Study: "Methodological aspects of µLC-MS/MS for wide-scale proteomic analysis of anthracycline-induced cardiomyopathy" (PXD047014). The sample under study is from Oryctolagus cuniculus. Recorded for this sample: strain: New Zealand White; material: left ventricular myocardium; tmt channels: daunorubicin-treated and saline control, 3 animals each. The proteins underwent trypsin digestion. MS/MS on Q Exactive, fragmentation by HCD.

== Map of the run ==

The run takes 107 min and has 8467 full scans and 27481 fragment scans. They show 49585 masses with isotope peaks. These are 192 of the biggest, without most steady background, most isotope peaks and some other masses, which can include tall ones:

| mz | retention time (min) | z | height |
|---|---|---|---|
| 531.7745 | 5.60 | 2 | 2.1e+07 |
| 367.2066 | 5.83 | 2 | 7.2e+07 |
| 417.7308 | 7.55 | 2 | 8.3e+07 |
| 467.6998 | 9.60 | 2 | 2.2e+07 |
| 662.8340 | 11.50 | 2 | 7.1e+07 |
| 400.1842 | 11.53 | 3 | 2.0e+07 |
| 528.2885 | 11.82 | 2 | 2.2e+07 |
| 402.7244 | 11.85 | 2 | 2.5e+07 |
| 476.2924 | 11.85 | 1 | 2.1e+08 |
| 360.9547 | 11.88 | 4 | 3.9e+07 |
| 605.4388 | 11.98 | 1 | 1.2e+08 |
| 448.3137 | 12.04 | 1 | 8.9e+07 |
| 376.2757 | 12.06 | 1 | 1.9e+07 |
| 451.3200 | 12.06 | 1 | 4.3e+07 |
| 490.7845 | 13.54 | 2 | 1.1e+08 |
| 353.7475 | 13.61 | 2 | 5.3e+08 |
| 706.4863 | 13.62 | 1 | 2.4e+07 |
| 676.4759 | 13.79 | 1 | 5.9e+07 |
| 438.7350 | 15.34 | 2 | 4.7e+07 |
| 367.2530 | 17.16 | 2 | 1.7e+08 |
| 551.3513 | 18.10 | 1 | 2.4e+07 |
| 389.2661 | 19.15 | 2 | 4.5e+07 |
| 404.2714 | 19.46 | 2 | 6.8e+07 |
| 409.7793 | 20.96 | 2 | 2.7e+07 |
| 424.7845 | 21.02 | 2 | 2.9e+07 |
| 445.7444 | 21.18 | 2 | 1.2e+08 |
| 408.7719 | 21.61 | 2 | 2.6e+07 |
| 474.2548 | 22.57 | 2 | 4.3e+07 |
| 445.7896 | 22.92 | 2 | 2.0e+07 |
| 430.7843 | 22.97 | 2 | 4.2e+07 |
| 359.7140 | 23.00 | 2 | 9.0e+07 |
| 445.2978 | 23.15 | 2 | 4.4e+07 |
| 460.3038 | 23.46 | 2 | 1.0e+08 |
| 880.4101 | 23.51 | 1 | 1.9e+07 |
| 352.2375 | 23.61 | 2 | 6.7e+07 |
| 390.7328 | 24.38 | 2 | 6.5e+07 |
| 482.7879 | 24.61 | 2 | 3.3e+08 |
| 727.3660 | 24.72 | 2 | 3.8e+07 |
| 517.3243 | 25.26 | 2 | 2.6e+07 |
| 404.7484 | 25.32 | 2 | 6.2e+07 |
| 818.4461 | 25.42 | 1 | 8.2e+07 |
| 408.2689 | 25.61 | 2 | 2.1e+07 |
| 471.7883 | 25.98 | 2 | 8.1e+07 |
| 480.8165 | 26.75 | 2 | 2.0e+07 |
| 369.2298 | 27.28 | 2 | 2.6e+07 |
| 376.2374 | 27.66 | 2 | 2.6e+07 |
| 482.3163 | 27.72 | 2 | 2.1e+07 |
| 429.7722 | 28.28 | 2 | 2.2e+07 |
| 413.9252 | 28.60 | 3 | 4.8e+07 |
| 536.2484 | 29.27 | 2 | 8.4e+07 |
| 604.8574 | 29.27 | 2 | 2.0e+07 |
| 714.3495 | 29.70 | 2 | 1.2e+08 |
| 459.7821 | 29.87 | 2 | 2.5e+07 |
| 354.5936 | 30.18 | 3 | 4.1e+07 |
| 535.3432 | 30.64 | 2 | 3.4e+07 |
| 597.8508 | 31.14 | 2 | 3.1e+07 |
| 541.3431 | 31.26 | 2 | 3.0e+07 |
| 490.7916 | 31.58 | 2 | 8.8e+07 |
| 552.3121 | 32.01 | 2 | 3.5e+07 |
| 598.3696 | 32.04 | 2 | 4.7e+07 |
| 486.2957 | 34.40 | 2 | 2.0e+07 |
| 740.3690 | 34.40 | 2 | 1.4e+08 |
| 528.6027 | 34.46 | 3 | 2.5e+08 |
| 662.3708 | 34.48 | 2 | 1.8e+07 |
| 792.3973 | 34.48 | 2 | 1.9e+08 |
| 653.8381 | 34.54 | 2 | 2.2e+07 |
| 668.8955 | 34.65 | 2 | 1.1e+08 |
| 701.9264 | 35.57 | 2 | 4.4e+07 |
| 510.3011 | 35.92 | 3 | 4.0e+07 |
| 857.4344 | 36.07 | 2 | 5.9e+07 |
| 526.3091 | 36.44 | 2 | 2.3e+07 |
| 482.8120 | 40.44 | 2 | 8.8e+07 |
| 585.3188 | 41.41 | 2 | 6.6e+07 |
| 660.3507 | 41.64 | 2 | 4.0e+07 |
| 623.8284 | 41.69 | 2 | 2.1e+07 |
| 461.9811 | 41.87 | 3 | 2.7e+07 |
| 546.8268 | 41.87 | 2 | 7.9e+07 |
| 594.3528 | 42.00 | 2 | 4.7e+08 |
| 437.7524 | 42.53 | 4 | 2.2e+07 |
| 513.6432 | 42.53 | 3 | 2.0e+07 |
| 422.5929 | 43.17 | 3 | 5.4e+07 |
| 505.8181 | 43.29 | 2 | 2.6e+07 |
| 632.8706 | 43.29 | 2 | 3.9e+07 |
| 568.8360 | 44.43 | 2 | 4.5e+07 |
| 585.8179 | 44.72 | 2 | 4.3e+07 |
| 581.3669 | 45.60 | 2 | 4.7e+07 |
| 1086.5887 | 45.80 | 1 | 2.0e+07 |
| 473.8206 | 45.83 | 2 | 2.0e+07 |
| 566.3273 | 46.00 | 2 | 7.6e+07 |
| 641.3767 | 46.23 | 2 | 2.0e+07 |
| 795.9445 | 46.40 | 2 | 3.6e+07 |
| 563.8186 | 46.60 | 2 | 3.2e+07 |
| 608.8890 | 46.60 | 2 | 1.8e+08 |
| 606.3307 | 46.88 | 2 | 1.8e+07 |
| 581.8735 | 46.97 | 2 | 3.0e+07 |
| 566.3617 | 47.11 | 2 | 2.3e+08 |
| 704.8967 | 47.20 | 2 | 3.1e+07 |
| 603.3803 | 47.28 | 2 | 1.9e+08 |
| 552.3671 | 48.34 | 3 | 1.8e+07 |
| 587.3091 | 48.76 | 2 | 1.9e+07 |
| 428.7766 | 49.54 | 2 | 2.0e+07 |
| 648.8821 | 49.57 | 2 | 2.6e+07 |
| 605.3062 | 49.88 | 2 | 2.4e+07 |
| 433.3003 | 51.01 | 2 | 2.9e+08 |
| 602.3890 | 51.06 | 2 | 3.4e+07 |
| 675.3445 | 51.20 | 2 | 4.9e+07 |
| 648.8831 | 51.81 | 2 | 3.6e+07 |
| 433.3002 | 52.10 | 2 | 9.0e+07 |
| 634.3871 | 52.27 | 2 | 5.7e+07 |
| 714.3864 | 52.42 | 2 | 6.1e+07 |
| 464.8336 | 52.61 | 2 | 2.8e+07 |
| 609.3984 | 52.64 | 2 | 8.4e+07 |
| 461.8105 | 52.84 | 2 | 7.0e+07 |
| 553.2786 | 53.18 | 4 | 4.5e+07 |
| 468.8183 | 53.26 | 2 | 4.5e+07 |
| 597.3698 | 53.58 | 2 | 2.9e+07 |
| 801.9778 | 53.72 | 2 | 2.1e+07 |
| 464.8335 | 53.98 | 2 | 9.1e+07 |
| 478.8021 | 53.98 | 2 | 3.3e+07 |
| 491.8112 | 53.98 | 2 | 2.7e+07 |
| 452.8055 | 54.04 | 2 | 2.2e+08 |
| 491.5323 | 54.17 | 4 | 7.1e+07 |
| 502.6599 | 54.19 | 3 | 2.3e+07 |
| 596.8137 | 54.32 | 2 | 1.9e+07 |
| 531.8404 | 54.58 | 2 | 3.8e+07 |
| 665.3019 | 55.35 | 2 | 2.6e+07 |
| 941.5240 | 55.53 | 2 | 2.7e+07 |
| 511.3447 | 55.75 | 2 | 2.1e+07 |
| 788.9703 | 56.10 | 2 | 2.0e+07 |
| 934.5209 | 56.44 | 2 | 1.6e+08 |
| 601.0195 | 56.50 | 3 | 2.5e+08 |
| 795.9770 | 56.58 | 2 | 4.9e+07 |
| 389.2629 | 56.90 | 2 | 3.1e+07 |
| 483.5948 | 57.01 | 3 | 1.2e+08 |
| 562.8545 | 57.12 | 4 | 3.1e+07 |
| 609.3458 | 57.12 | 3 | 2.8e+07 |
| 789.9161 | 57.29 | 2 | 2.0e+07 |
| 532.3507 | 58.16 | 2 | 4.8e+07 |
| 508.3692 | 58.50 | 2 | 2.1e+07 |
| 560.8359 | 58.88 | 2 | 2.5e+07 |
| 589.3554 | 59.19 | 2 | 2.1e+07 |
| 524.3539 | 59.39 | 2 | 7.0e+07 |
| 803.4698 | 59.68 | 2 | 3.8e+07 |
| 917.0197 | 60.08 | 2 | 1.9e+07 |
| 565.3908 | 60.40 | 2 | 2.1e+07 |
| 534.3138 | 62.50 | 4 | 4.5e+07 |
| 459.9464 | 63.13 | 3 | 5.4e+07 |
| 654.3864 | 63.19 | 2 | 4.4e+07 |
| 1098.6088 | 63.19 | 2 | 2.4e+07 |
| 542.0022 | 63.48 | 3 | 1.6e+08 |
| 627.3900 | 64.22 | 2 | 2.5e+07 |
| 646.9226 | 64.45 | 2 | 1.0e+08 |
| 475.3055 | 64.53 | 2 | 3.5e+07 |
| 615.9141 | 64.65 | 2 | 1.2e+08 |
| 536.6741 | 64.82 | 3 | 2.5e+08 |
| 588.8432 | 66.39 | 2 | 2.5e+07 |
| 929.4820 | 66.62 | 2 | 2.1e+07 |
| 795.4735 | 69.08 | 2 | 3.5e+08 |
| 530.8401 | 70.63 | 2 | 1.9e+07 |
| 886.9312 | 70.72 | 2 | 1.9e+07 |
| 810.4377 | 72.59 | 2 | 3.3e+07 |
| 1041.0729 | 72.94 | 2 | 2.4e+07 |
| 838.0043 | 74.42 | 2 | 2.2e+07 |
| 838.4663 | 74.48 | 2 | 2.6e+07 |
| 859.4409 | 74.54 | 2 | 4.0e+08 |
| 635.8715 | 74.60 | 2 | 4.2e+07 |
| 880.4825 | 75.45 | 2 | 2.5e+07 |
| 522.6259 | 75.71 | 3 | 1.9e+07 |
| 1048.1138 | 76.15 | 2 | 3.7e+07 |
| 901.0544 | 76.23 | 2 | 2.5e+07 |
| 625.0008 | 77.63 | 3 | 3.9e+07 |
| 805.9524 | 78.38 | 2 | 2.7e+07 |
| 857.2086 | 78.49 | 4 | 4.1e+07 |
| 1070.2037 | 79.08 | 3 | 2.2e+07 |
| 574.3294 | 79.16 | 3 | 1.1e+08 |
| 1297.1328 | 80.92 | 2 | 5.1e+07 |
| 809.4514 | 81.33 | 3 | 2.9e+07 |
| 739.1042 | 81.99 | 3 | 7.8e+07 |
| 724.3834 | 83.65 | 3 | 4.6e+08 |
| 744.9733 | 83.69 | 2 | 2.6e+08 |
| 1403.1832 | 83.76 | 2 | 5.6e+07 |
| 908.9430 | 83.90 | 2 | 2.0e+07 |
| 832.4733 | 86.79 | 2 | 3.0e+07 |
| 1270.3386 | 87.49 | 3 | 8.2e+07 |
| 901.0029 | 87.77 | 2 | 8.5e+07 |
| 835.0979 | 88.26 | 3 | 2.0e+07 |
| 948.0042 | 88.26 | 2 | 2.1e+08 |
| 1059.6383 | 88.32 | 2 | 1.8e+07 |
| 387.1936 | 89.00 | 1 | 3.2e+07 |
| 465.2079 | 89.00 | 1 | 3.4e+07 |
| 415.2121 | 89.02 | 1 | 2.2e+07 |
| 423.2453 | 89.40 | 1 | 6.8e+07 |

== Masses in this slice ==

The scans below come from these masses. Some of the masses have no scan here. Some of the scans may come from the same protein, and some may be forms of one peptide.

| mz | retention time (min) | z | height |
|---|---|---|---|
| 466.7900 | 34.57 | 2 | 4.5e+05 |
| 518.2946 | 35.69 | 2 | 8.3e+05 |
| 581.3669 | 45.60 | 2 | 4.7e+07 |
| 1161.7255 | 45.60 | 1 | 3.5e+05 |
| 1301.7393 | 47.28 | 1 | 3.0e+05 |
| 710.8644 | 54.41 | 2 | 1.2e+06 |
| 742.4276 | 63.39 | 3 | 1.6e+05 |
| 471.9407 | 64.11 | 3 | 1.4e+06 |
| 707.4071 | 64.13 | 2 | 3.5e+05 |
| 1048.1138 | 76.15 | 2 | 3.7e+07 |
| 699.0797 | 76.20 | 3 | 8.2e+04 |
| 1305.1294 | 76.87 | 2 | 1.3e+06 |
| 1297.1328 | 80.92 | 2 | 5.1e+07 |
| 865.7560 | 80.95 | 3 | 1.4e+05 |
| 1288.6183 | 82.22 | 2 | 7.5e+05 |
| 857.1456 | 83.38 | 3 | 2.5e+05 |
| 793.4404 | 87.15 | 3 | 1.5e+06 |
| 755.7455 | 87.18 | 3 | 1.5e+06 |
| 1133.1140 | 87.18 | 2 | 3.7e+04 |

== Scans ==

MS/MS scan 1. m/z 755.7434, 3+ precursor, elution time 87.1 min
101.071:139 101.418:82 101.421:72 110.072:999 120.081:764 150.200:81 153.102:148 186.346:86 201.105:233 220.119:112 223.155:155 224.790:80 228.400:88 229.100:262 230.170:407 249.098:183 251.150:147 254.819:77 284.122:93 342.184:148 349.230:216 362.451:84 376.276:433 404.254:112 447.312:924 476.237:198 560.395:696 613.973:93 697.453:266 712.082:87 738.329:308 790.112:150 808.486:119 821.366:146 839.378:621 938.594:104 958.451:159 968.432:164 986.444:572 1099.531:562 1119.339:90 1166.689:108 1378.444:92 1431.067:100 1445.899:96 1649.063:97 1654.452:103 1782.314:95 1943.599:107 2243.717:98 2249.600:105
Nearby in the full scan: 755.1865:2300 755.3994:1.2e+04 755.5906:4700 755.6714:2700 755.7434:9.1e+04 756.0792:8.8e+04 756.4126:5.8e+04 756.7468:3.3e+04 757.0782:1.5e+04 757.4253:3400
ID: [TMT6plex]-MDFDTFLPMLQHIAK[TMT6plex] - firm, 99%
Fragment matches:
Q immonium	101.071
H immonium	110.072
F immonium	120.081
internal PM-CO	201.105
internal HI-CO	223.155
internal PM	229.100
cleaved tag	230.170
internal HI	251.150
internal LPM	342.184
y4^2+	349.230
y1	376.276
y2	447.312
b2	476.237
y3	560.395
y4	697.453
b4	738.329
y5-NH3	808.486
b5-H2O	821.366
b5	839.378
y6	938.594
a6	958.451
b6-H2O	968.432
b6	986.444
b7	1099.531
y8	1166.689

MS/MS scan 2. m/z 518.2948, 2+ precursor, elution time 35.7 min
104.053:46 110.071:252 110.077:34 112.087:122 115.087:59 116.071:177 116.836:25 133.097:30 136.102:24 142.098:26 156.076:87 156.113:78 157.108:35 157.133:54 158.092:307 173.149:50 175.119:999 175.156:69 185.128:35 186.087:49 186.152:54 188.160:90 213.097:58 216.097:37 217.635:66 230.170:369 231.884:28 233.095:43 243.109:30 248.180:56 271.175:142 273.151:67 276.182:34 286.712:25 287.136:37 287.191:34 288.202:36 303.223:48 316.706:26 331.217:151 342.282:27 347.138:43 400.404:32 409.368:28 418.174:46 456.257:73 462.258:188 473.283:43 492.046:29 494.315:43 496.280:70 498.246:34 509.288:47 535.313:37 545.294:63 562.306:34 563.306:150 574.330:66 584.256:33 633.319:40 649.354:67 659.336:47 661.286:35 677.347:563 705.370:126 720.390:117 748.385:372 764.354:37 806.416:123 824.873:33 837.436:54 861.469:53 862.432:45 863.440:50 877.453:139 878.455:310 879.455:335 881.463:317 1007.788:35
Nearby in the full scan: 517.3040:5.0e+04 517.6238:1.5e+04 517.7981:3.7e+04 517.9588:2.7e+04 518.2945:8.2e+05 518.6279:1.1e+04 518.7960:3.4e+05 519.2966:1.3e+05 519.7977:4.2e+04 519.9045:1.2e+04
ID: [TMT6plex]-TMTNALR - firm, 99%
Fragment matches:
M immonium	104.053
R-NH3 immonium	112.087
y1-H2O	157.108
internal AL-CO	157.133
y1-NH3	158.092
y1	175.119
internal AL	185.128
internal NA	186.087
internal TN	216.097
cleaved tag	230.170
internal MT	233.095
y2-NH3	271.175
internal TNA	287.136
y2	288.202
a1	303.223
b1	331.217
internal MTN	347.138
internal MTNA	418.174
y4-NH3	456.257
b2	462.258
y4	473.283
prec-H2O^2+	509.288
a3	535.313
b3-H2O	545.294
b3	563.306
y5	574.330
a4	649.354
b4-H2O	659.336
b4	677.347
y6	705.370
a5	720.390
b5	748.385
b6	861.469

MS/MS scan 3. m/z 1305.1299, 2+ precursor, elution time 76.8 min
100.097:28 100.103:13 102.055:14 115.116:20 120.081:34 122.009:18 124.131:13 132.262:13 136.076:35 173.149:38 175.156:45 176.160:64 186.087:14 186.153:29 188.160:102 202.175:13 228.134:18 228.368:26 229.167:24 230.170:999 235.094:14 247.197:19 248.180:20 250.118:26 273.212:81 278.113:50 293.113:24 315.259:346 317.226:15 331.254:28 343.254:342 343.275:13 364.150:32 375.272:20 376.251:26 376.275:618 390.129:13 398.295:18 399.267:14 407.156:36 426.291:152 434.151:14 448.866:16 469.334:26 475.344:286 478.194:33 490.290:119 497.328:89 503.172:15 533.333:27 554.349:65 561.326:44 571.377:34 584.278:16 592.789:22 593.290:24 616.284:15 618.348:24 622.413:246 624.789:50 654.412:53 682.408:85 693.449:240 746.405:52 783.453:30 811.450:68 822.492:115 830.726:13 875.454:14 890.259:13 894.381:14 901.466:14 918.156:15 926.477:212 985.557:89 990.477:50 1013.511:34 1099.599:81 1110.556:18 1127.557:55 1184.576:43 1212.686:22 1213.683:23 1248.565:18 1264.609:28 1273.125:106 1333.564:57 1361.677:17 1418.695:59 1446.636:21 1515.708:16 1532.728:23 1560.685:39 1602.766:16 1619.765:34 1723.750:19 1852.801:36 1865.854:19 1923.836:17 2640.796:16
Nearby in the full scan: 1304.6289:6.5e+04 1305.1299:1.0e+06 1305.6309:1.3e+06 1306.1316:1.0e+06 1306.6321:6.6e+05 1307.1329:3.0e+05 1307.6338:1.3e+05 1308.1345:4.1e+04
ID: [TMT6plex]-LM[Oxidation]AGQEDSNGC[Methylthio]INYEAFVK[TMT6plex] - firm, 99%
Fragment matches:
E immonium	102.055
F immonium	120.081
Y immonium	136.076
internal GQ	186.087
internal IN	228.134
cleaved tag	230.170
internal NY-CO	250.118
internal NY	278.113
internal YE	293.113
a1	315.259
b1	343.254
internal YEA	364.150
y1	376.275
internal NYE	407.156
b2-CH4SO	426.291
internal NGC[Methylthio]I	434.151
y2	475.344
internal NYEA	478.194
b2	490.290
b3-CH4SO	497.328
a3	533.333
b4-CH4SO	554.349
b3	561.326
b4	618.348
y3	622.413
b5-CH4SO	682.408
y4	693.449
b5	746.405
b6-CH4SO	811.450
y5	822.492
b6	875.454
b7-CH4SO	926.477
y6	985.557
b7	990.477
b8-CH4SO	1013.511
y7	1099.599
b9-CH4SO	1127.557
b10-CH4SO	1184.576
y8	1212.686
y8 iso1	1213.683
b10	1248.565
prec-CH4SO^2+	1273.125
b11-CH4SO	1333.564
y9	1361.677
y10	1418.695
y11-NH3	1515.708
y12	1619.765
b14-CH4SO	1723.750
b15-CH4SO	1852.801
b16-CH4SO	1923.836

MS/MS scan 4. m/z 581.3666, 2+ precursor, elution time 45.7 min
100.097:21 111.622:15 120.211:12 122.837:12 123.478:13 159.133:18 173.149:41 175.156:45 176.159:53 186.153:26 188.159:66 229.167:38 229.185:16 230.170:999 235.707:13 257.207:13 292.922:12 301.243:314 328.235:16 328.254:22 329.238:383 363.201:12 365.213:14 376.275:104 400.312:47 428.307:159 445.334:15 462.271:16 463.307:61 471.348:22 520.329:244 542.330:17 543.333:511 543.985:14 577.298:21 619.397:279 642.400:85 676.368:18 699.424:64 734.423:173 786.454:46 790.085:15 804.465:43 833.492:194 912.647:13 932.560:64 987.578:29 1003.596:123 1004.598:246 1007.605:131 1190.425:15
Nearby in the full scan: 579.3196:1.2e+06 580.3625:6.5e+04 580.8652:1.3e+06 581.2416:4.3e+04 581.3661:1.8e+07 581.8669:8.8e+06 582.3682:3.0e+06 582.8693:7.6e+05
ID: [TMT6plex]-VVDVGSK[TMT6plex] - firm, 99%
Fragment matches:
cleaved tag	230.170
a1	301.243
b1	329.238
y1	376.275
a2	400.312
b2	428.307
y2	463.307
y3	520.329
b3	543.333
y4	619.397
b4	642.400
b5	699.424
y5	734.423
b6	786.454
y6	833.492

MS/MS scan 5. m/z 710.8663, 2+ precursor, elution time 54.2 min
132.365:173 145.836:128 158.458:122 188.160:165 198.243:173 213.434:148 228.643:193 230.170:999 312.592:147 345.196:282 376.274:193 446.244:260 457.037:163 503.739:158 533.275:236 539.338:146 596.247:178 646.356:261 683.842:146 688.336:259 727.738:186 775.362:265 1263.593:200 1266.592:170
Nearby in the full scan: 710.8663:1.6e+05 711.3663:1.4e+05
ID: [TMT6plex]-DTSISC[Methylthio]YK[TMT6plex] - firm, 99%
Fragment matches:
cleaved tag	230.170
b1	345.196
y1	376.274
b2	446.244
b3	533.275
y2	539.338
b4	646.356
y3	688.336
y4	775.362

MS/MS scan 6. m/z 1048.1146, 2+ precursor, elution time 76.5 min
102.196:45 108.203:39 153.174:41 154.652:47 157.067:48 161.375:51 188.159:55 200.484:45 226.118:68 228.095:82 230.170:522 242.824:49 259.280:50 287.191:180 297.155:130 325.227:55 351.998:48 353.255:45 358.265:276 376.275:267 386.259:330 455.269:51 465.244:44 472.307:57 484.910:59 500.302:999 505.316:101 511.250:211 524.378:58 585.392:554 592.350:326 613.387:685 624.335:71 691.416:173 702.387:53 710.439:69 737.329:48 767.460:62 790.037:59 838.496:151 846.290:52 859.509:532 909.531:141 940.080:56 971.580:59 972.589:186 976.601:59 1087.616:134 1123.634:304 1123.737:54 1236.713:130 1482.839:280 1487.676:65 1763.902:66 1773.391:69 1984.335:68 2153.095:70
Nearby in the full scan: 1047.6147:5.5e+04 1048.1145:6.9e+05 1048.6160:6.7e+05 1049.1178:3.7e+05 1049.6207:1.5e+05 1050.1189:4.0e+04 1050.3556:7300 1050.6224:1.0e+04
ID: [TMT6plex]-GVNLPGAAVDLPAVSEK[TMT6plex] - firm, 99%
Fragment matches:
internal PGA	226.118
cleaved tag	230.170
b1	287.191
internal PGAA	297.155
a2	358.265
y1	376.275
b2	386.259
a3	472.307
b3	500.302
y2	505.316
internal PGAAVD	511.250
a4	585.392
y3	592.350
b4	613.387
y4	691.416
b5	710.439
b6	767.460
b7	838.496
y6	859.509
b8	909.531
y7	972.589
y8	1087.616
b10	1123.634
b11	1236.713
y13	1482.839

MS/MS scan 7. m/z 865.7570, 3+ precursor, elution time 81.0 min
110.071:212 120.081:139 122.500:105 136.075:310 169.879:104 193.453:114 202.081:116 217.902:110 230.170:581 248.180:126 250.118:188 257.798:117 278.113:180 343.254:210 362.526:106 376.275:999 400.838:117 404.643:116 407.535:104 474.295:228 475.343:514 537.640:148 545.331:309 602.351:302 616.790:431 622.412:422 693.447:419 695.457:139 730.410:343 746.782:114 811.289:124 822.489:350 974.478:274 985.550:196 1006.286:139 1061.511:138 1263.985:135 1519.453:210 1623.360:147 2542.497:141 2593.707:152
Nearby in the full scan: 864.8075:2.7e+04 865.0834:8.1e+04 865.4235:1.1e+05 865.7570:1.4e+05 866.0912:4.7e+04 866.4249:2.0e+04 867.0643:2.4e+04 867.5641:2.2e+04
ID: [TMT6plex]-LMAGQEDSNGC[Methylthio]INYEAFVK[TMT6plex] via the M+2 peak - firm, 98%
Fragment matches:
F immonium	120.081
Y immonium	136.075
internal SN	202.081
cleaved tag	230.170
internal NY-CO	250.118
internal NY	278.113
b1	343.254
y1	376.275
b2	474.295
y2	475.343
b3	545.331
b4	602.351
y3	622.412
y4	693.447
b5	730.410
y5	822.489
b7	974.478
y6	985.550
b8	1061.511

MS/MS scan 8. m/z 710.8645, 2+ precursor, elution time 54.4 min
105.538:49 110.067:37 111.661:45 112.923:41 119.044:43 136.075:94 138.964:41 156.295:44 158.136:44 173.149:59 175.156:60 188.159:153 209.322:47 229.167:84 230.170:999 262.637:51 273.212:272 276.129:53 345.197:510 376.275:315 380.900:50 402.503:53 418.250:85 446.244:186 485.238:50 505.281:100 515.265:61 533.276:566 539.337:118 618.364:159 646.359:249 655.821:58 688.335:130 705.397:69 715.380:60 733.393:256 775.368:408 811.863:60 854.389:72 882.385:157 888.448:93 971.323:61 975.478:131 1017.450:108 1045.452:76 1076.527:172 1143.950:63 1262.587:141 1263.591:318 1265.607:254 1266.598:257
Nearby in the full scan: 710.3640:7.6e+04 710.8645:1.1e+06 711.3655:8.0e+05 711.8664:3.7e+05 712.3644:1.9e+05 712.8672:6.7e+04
The same precursor as scan 5 and at about the same time. The peaks in common include scan 5's b1, b2, b3, b4, y1, y2, y3 and y4.
ID: [TMT6plex]-DTSISC[Methylthio]YK[TMT6plex] - firm, 99%
Fragment matches:
Y immonium	136.075
cleaved tag	230.170
b1	345.197
y1	376.275
a2	418.250
b2	446.244
a3	505.281
b3-H2O	515.265
b3	533.276
y2	539.337
a4	618.364
b4	646.359
y3	688.335
a5	705.397
b5-H2O	715.380
b5	733.393
y4	775.368
a6	854.389
b6	882.385
y5	888.448
y6	975.478
a7	1017.450
b7	1045.452
y7	1076.527

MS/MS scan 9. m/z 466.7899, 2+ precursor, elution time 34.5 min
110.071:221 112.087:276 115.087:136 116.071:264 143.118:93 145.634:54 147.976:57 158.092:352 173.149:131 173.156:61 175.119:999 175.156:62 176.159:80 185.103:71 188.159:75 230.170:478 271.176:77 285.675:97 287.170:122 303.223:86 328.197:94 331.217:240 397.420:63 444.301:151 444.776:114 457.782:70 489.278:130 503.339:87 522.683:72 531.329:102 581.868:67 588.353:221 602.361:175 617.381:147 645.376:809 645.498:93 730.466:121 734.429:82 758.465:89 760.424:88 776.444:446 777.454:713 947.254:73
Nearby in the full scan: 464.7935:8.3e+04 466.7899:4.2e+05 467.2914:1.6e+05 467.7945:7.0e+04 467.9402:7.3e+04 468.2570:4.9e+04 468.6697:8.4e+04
ID: [TMT6plex]-TLSGGIR - good, 85%
Fragment matches:
R-NH3 immonium	112.087
y1-NH3	158.092
y1	175.119
cleaved tag	230.170
y2-NH3	271.176
a1	303.223
y3-NH3	328.197
b1	331.217
b2	444.301
prec-H2O^2+	457.782
y5	489.278
a3	503.339
b3	531.329
b4	588.353
y6	602.361
a5	617.381
b5	645.376
a6	730.466
b6	758.465

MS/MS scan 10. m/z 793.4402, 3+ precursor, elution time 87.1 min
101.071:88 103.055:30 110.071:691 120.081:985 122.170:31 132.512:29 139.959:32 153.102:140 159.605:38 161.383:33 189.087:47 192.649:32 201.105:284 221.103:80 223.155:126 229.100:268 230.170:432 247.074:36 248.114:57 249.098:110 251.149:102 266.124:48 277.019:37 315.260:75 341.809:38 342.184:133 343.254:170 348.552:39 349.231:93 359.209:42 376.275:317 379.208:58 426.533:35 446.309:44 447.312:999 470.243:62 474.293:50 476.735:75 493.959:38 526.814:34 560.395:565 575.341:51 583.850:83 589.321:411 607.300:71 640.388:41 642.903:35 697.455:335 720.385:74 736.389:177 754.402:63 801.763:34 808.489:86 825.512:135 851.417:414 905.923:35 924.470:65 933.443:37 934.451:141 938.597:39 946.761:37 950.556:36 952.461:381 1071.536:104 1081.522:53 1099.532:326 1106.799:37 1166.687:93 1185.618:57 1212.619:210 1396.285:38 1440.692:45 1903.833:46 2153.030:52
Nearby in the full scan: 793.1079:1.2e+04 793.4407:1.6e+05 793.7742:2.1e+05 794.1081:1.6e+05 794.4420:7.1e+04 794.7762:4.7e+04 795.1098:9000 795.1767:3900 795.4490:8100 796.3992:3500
Compared with scan 1, this peptide measures about 113.09 Da heavier. The two peak together, so the shorter may have broken off the longer in the ion source. Recurring here: that scan's y1, y2, y3, y4, y4^2+, y6 and y8. Moved by the same mass: scan 1's b2 to 589.321 (b3 here), b4 to 851.417 (b5 here), b5 to 952.461 (b6 here), b6 to 1099.532 (b7 here), b7 to 1212.619 (b8 here).
ID: [TMT6plex]-LMDFDTFLPMLQHIAK[TMT6plex] - firm, 99%
Fragment matches:
Q immonium	101.071
H immonium	110.071
F immonium	120.081
internal PM-CO	201.105
internal HI-CO	223.155
internal PM	229.100
cleaved tag	230.170
internal MD	247.074
internal HI	251.149
internal QH	266.124
a1	315.260
internal LPM	342.184
b1	343.254
y4^2+	349.231
y1	376.275
internal LQH	379.208
y2	447.312
internal PMLQ	470.243
b2	474.293
y7-NH3^2+	526.814
y3	560.395
y8-NH3^2+	575.341
y8^2+	583.850
b3	589.321
internal PMLQH	607.300
y9^2+	640.388
y4	697.455
internal PMLQHI	720.385
b4	736.389
y5-NH3	808.489
y5	825.512
b5	851.417
a6	924.470
b6-H2O	934.451
y6	938.597
b6	952.461
a7	1071.536
b7-H2O	1081.522
b7	1099.532
y8	1166.687
b8	1212.619

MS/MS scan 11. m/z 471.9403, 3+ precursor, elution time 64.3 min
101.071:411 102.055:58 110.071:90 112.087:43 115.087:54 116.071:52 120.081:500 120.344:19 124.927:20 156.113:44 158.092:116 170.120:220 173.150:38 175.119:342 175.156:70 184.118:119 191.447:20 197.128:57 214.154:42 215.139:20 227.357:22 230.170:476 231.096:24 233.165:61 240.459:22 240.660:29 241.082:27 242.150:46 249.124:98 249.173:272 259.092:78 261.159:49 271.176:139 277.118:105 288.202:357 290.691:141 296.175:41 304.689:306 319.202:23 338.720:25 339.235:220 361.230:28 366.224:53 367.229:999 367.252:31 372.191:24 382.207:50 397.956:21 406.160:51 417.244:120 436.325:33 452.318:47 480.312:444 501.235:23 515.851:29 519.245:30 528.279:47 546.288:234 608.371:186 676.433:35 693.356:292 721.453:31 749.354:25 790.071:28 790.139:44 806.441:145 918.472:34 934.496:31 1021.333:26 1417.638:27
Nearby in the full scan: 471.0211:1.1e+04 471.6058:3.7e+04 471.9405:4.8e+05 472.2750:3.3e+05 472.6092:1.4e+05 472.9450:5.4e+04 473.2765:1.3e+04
ID: [TMT6plex]-HLQLFEELR - firm, 99%
Fragment matches:
Q immonium	101.071
E immonium	102.055
H immonium	110.071
R-NH3 immonium	112.087
F immonium	120.081
y1-NH3	158.092
y1	175.119
b1^2+	184.118
internal LQ-CO	214.154
cleaved tag	230.170
internal EE-CO	231.096
internal LF-CO	233.165
b2^2+	240.660
internal EE-H2O	241.082
internal LQ	242.150
internal FE-CO	249.124
internal EE	259.092
internal LF	261.159
y2-NH3	271.176
internal FE	277.118
y2	288.202
b3-NH3^2+	296.175
b3^2+	304.689
a1	339.235
b4^2+	361.230
b1	367.229
internal FEE	406.160
y3	417.244
a2	452.318
b2	480.312
internal LFEE	519.245
y4-H2O	528.279
y4	546.288
b3	608.371
y5	693.356
b4	721.453
y6	806.441
y7	934.496

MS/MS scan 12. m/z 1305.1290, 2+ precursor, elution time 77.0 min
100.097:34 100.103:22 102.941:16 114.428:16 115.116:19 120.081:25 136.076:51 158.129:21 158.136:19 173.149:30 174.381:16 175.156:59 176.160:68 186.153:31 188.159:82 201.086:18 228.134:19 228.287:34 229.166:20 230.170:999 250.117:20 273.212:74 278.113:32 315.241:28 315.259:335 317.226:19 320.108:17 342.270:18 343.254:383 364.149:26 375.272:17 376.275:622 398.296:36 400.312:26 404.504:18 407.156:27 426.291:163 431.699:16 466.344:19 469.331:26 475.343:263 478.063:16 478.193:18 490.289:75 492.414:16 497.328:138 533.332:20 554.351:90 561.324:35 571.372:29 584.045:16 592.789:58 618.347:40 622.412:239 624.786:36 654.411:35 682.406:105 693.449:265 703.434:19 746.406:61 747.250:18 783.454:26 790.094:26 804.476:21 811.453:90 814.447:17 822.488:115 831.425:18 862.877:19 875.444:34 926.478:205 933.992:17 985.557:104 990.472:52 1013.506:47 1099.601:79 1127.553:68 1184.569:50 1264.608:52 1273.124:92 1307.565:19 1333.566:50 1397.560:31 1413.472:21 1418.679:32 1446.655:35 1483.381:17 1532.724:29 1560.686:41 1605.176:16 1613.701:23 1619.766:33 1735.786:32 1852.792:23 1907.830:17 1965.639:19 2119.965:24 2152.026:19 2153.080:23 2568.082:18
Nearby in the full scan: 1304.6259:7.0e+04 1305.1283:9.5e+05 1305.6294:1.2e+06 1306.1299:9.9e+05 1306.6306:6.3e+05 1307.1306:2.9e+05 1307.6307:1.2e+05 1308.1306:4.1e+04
Same precursor as scan 3 and at about the same time. Recurring here: that scan's y2, y3, y4, y5, y6, y7, y10 and y12.
ID: [TMT6plex]-LM[Oxidation]AGQEDSNGC[Methylthio]INYEAFVK[TMT6plex] - firm, 99%
Fragment matches:
F immonium	120.081
Y immonium	136.076
internal EA	201.086
internal IN	228.134
cleaved tag	230.170
internal NY-CO	250.117
internal NY	278.113
a1	315.259
internal GC[Methylthio]I	320.108
b1	343.254
internal YEA	364.149
y1	376.275
internal NYE	407.156
b2-CH4SO	426.291
y2	475.343
internal NYEA	478.193
b2	490.289
b3-CH4SO	497.328
a3	533.332
b4-CH4SO	554.351
b3	561.324
b4	618.347
y3	622.412
b5-CH4SO	682.406
y4	693.449
b5	746.406
y5-H2O	804.476
b6-CH4SO	811.453
y5	822.488
b6	875.444
b7-CH4SO	926.478
y6	985.557
b7	990.472
b8-CH4SO	1013.506
y7	1099.601
b9-CH4SO	1127.553
b10-CH4SO	1184.569
prec-CH4SO^2+	1273.124
b11-CH4SO	1333.566
b11	1397.560
y10	1418.679
b12-CH4SO	1446.655
y11	1532.724
b13-CH4SO	1560.686
y12	1619.766
b15-CH4SO	1852.792
y17	2119.965

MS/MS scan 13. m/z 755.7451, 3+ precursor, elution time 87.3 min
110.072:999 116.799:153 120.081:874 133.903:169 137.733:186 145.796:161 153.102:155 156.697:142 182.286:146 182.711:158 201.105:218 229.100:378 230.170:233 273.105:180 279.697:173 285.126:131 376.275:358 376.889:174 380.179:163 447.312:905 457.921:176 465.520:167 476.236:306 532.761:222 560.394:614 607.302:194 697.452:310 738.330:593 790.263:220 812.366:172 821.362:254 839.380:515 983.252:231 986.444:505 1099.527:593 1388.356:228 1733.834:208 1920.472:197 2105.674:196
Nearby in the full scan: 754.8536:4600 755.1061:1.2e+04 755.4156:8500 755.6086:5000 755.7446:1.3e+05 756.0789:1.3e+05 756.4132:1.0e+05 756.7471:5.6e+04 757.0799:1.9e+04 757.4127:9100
The same precursor as scan 1 and at about the same time. Shared peaks include that scan's b4, b5, b6, b7, y1, y2, y3 and y4.
ID: [TMT6plex]-MDFDTFLPMLQHIAK[TMT6plex] - firm, 99%
Fragment matches:
H immonium	110.072
F immonium	120.081
internal PM-CO	201.105
internal PM	229.100
cleaved tag	230.170
y1	376.275
y2	447.312
b2	476.236
y3	560.394
internal PMLQH	607.302
y4	697.452
b4	738.330
b5-H2O	821.362
b5	839.380
b6	986.444
b7	1099.527

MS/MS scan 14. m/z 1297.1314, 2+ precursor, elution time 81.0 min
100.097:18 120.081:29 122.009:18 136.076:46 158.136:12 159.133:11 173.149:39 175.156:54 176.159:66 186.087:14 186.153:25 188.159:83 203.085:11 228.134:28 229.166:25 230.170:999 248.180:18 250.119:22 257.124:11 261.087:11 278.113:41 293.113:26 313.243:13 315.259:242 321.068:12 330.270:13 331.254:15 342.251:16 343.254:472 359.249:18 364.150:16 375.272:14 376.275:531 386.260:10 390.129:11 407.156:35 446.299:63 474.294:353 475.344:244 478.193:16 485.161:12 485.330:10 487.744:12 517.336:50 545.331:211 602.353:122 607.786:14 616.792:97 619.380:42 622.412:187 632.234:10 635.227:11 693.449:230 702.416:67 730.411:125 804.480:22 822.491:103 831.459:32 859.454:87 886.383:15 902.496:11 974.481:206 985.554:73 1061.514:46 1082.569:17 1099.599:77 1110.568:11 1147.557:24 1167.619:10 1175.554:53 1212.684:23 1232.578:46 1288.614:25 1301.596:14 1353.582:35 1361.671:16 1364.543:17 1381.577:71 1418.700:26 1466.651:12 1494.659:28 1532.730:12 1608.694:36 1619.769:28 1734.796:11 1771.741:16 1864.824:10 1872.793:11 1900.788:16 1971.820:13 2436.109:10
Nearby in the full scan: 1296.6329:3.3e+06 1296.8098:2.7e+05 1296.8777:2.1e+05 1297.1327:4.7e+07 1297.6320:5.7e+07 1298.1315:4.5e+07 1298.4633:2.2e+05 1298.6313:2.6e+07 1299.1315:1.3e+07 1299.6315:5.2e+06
Compared with scan 12, the neutral mass is about 16.00 Da lighter. Recurring here: that scan's y3, y4, y5, y6, y7, y10, y11 and y12. Moved by the same mass: that scan's b2 to 474.294, b3 to 545.331, b4 to 602.353, b5 to 730.411, b6 to 859.454.
ID: [TMT6plex]-LMAGQEDSNGC[Methylthio]INYEAFVK[TMT6plex] - firm, 99%
Fragment matches:
F immonium	120.081
Y immonium	136.076
internal GQ	186.087
internal MA	203.085
internal IN	228.134
cleaved tag	230.170
internal NY-CO	250.119
internal AGQ	257.124
internal NY	278.113
internal YE	293.113
a1	315.259
internal NGC[Methylthio]	321.068
b1	343.254
y1-NH3	359.249
internal YEA	364.150
y1	376.275
internal NYE	407.156
a2	446.299
b2	474.294
y2	475.344
internal NYEA	478.193
a3	517.336
b3	545.331
b4	602.353
y3	622.412
y4	693.449
a5	702.416
b5	730.411
y5-H2O	804.480
y5	822.491
a6	831.459
b6	859.454
b7	974.481
y6	985.554
b8	1061.514
y7-NH3	1082.569
y7	1099.599
a9	1147.557
b9	1175.554
y8	1212.684
b10	1232.578
prec-NH3^2+	1288.614
a11	1353.582
y9	1361.671
b11-NH3	1364.543
b11	1381.577
y10	1418.700
b12	1494.659
y11	1532.730
b13	1608.694
y12	1619.769
y13	1734.796

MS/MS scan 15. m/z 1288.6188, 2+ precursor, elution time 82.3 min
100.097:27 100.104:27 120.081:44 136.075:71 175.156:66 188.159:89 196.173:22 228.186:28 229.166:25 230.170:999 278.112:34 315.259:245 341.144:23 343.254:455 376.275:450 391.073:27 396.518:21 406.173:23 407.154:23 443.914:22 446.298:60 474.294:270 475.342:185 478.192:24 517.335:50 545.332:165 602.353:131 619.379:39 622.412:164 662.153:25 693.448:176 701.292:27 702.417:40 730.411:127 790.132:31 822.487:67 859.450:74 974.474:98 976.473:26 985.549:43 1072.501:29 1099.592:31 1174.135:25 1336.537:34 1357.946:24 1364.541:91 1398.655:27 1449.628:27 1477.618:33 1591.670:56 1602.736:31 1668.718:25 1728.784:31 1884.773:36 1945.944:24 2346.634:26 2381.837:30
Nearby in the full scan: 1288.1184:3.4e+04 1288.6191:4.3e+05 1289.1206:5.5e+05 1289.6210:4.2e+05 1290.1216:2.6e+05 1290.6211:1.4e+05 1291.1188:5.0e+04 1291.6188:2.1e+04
Compared with scan 14, the neutral mass is about 17.03 Da lighter. Recurring here: scan 14's b7, y1, y2, y3, y4, y5, y6 and y7. Moved by the same mass: that scan's b11 to 1364.541, b12 to 1477.618, b13 to 1591.670, y12 to 1602.736.
ID: [TMT6plex]-LMAGQEDSN[Ammonia-loss]GC[Methylthio]INYEAFVK[TMT6plex] - fair, 70%
Fragment matches:
F immonium	120.081
Y immonium	136.075
cleaved tag	230.170
internal NY	278.112
a1	315.259
b1	343.254
y1	376.275
internal SN[Ammonia-loss]GC[Methylthio]	391.073
internal NYE	407.154
a2	446.298
b2	474.294
y2	475.342
internal NYEA	478.192
a3	517.335
b3	545.332
b4	602.353
y3	622.412
y4	693.448
a5	702.417
b5	730.411
y5	822.487
b6	859.450
b7	974.474
y6	985.549
y7	1099.592
b11	1364.541
a12	1449.628
b12	1477.618
b13	1591.670
y12	1602.736

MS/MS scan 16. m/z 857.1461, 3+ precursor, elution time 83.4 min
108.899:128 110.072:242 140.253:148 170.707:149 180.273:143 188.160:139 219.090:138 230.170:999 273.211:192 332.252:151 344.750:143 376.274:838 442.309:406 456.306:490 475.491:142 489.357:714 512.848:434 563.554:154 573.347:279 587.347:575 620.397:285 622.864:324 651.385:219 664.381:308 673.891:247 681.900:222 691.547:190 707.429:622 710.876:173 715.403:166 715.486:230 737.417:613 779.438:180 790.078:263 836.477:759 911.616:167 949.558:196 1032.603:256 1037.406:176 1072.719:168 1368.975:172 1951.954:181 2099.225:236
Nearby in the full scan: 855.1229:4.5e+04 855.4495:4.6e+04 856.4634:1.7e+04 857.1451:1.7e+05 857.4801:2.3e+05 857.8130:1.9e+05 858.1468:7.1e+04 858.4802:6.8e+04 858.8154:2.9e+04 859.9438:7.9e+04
ID: [TMT6plex]-AGK[TMT6plex]PVIC[Methylthio]ATQM[Oxidation]LESMIK[TMT6plex] - firm, 99%
Fragment matches:
cleaved tag	230.170
a1	273.211
y1	376.274
b5^2+	456.306
y2	489.357
b6^2+	512.848
b7^2+	587.347
y3	620.397
b8^2+	622.864
b9-H2O^2+	664.381
y4	707.429
b3	715.486
b10^2+	737.417
y5	836.477
y6	949.558

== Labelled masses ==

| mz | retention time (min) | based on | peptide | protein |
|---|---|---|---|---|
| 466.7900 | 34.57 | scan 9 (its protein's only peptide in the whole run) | [TMT6plex]-TLSGGIR | GBP1 (rests on one peptide) |
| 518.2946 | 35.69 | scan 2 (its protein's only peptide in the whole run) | [TMT6plex]-TMTNALR | PSMD3 (rests on one peptide) |
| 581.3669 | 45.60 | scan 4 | [TMT6plex]-VVDVGSK[TMT6plex] | PKM |
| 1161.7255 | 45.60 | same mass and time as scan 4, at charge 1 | [TMT6plex]-VVDVGSK[TMT6plex] | PKM |
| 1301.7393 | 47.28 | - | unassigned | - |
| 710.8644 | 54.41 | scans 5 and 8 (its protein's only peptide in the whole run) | [TMT6plex]-DTSISC[Methylthio]YK[TMT6plex] | FERMT2 (rests on one peptide) |
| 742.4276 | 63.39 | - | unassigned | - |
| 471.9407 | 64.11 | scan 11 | [TMT6plex]-HLQLFEELR | a variant or close relative of PKM |
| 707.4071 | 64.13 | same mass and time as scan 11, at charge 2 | [TMT6plex]-HLQLFEELR | a variant or close relative of PKM |
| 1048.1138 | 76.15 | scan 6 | [TMT6plex]-GVNLPGAAVDLPAVSEK[TMT6plex] | PKM |
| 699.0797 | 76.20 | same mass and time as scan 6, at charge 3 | [TMT6plex]-GVNLPGAAVDLPAVSEK[TMT6plex] | PKM |
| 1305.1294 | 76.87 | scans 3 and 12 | [TMT6plex]-LM[Oxidation]AGQEDSNGC[Methylthio]INYEAFVK[TMT6plex] | MYL3 |
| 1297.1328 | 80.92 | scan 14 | [TMT6plex]-LMAGQEDSNGC[Methylthio]INYEAFVK[TMT6plex] | MYL3 |
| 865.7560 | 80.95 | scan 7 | [TMT6plex]-LMAGQEDSNGC[Methylthio]INYEAFVK[TMT6plex] via the M+2 peak | MYL3 |
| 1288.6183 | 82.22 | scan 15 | [TMT6plex]-LMAGQEDSN[Ammonia-loss]GC[Methylthio]INYEAFVK[TMT6plex] (uncertain) | MYL3, if the peptide is right |
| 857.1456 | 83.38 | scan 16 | [TMT6plex]-AGK[TMT6plex]PVIC[Methylthio]ATQM[Oxidation]LESMIK[TMT6plex] | PKM |
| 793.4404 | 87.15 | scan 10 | [TMT6plex]-LMDFDTFLPMLQHIAK[TMT6plex] | MYL3 |
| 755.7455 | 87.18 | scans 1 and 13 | [TMT6plex]-MDFDTFLPMLQHIAK[TMT6plex] | MYL3 |
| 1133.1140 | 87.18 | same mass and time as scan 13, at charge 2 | [TMT6plex]-MDFDTFLPMLQHIAK[TMT6plex] | MYL3 |

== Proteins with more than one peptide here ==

- Scans 1, 3, 7, 10, 12, 13 and 14: 3 peptides of Myosin light chain 3 (MYL3, G1T375). These scans cover residues 177-192 and 282-300 of its 305 residues. Scan 15 may belong here too.
- Scans 4, 6, 11 and 16: 4 peptides of Pyruvate kinase PKM (PKM, P11974) or of its close relatives.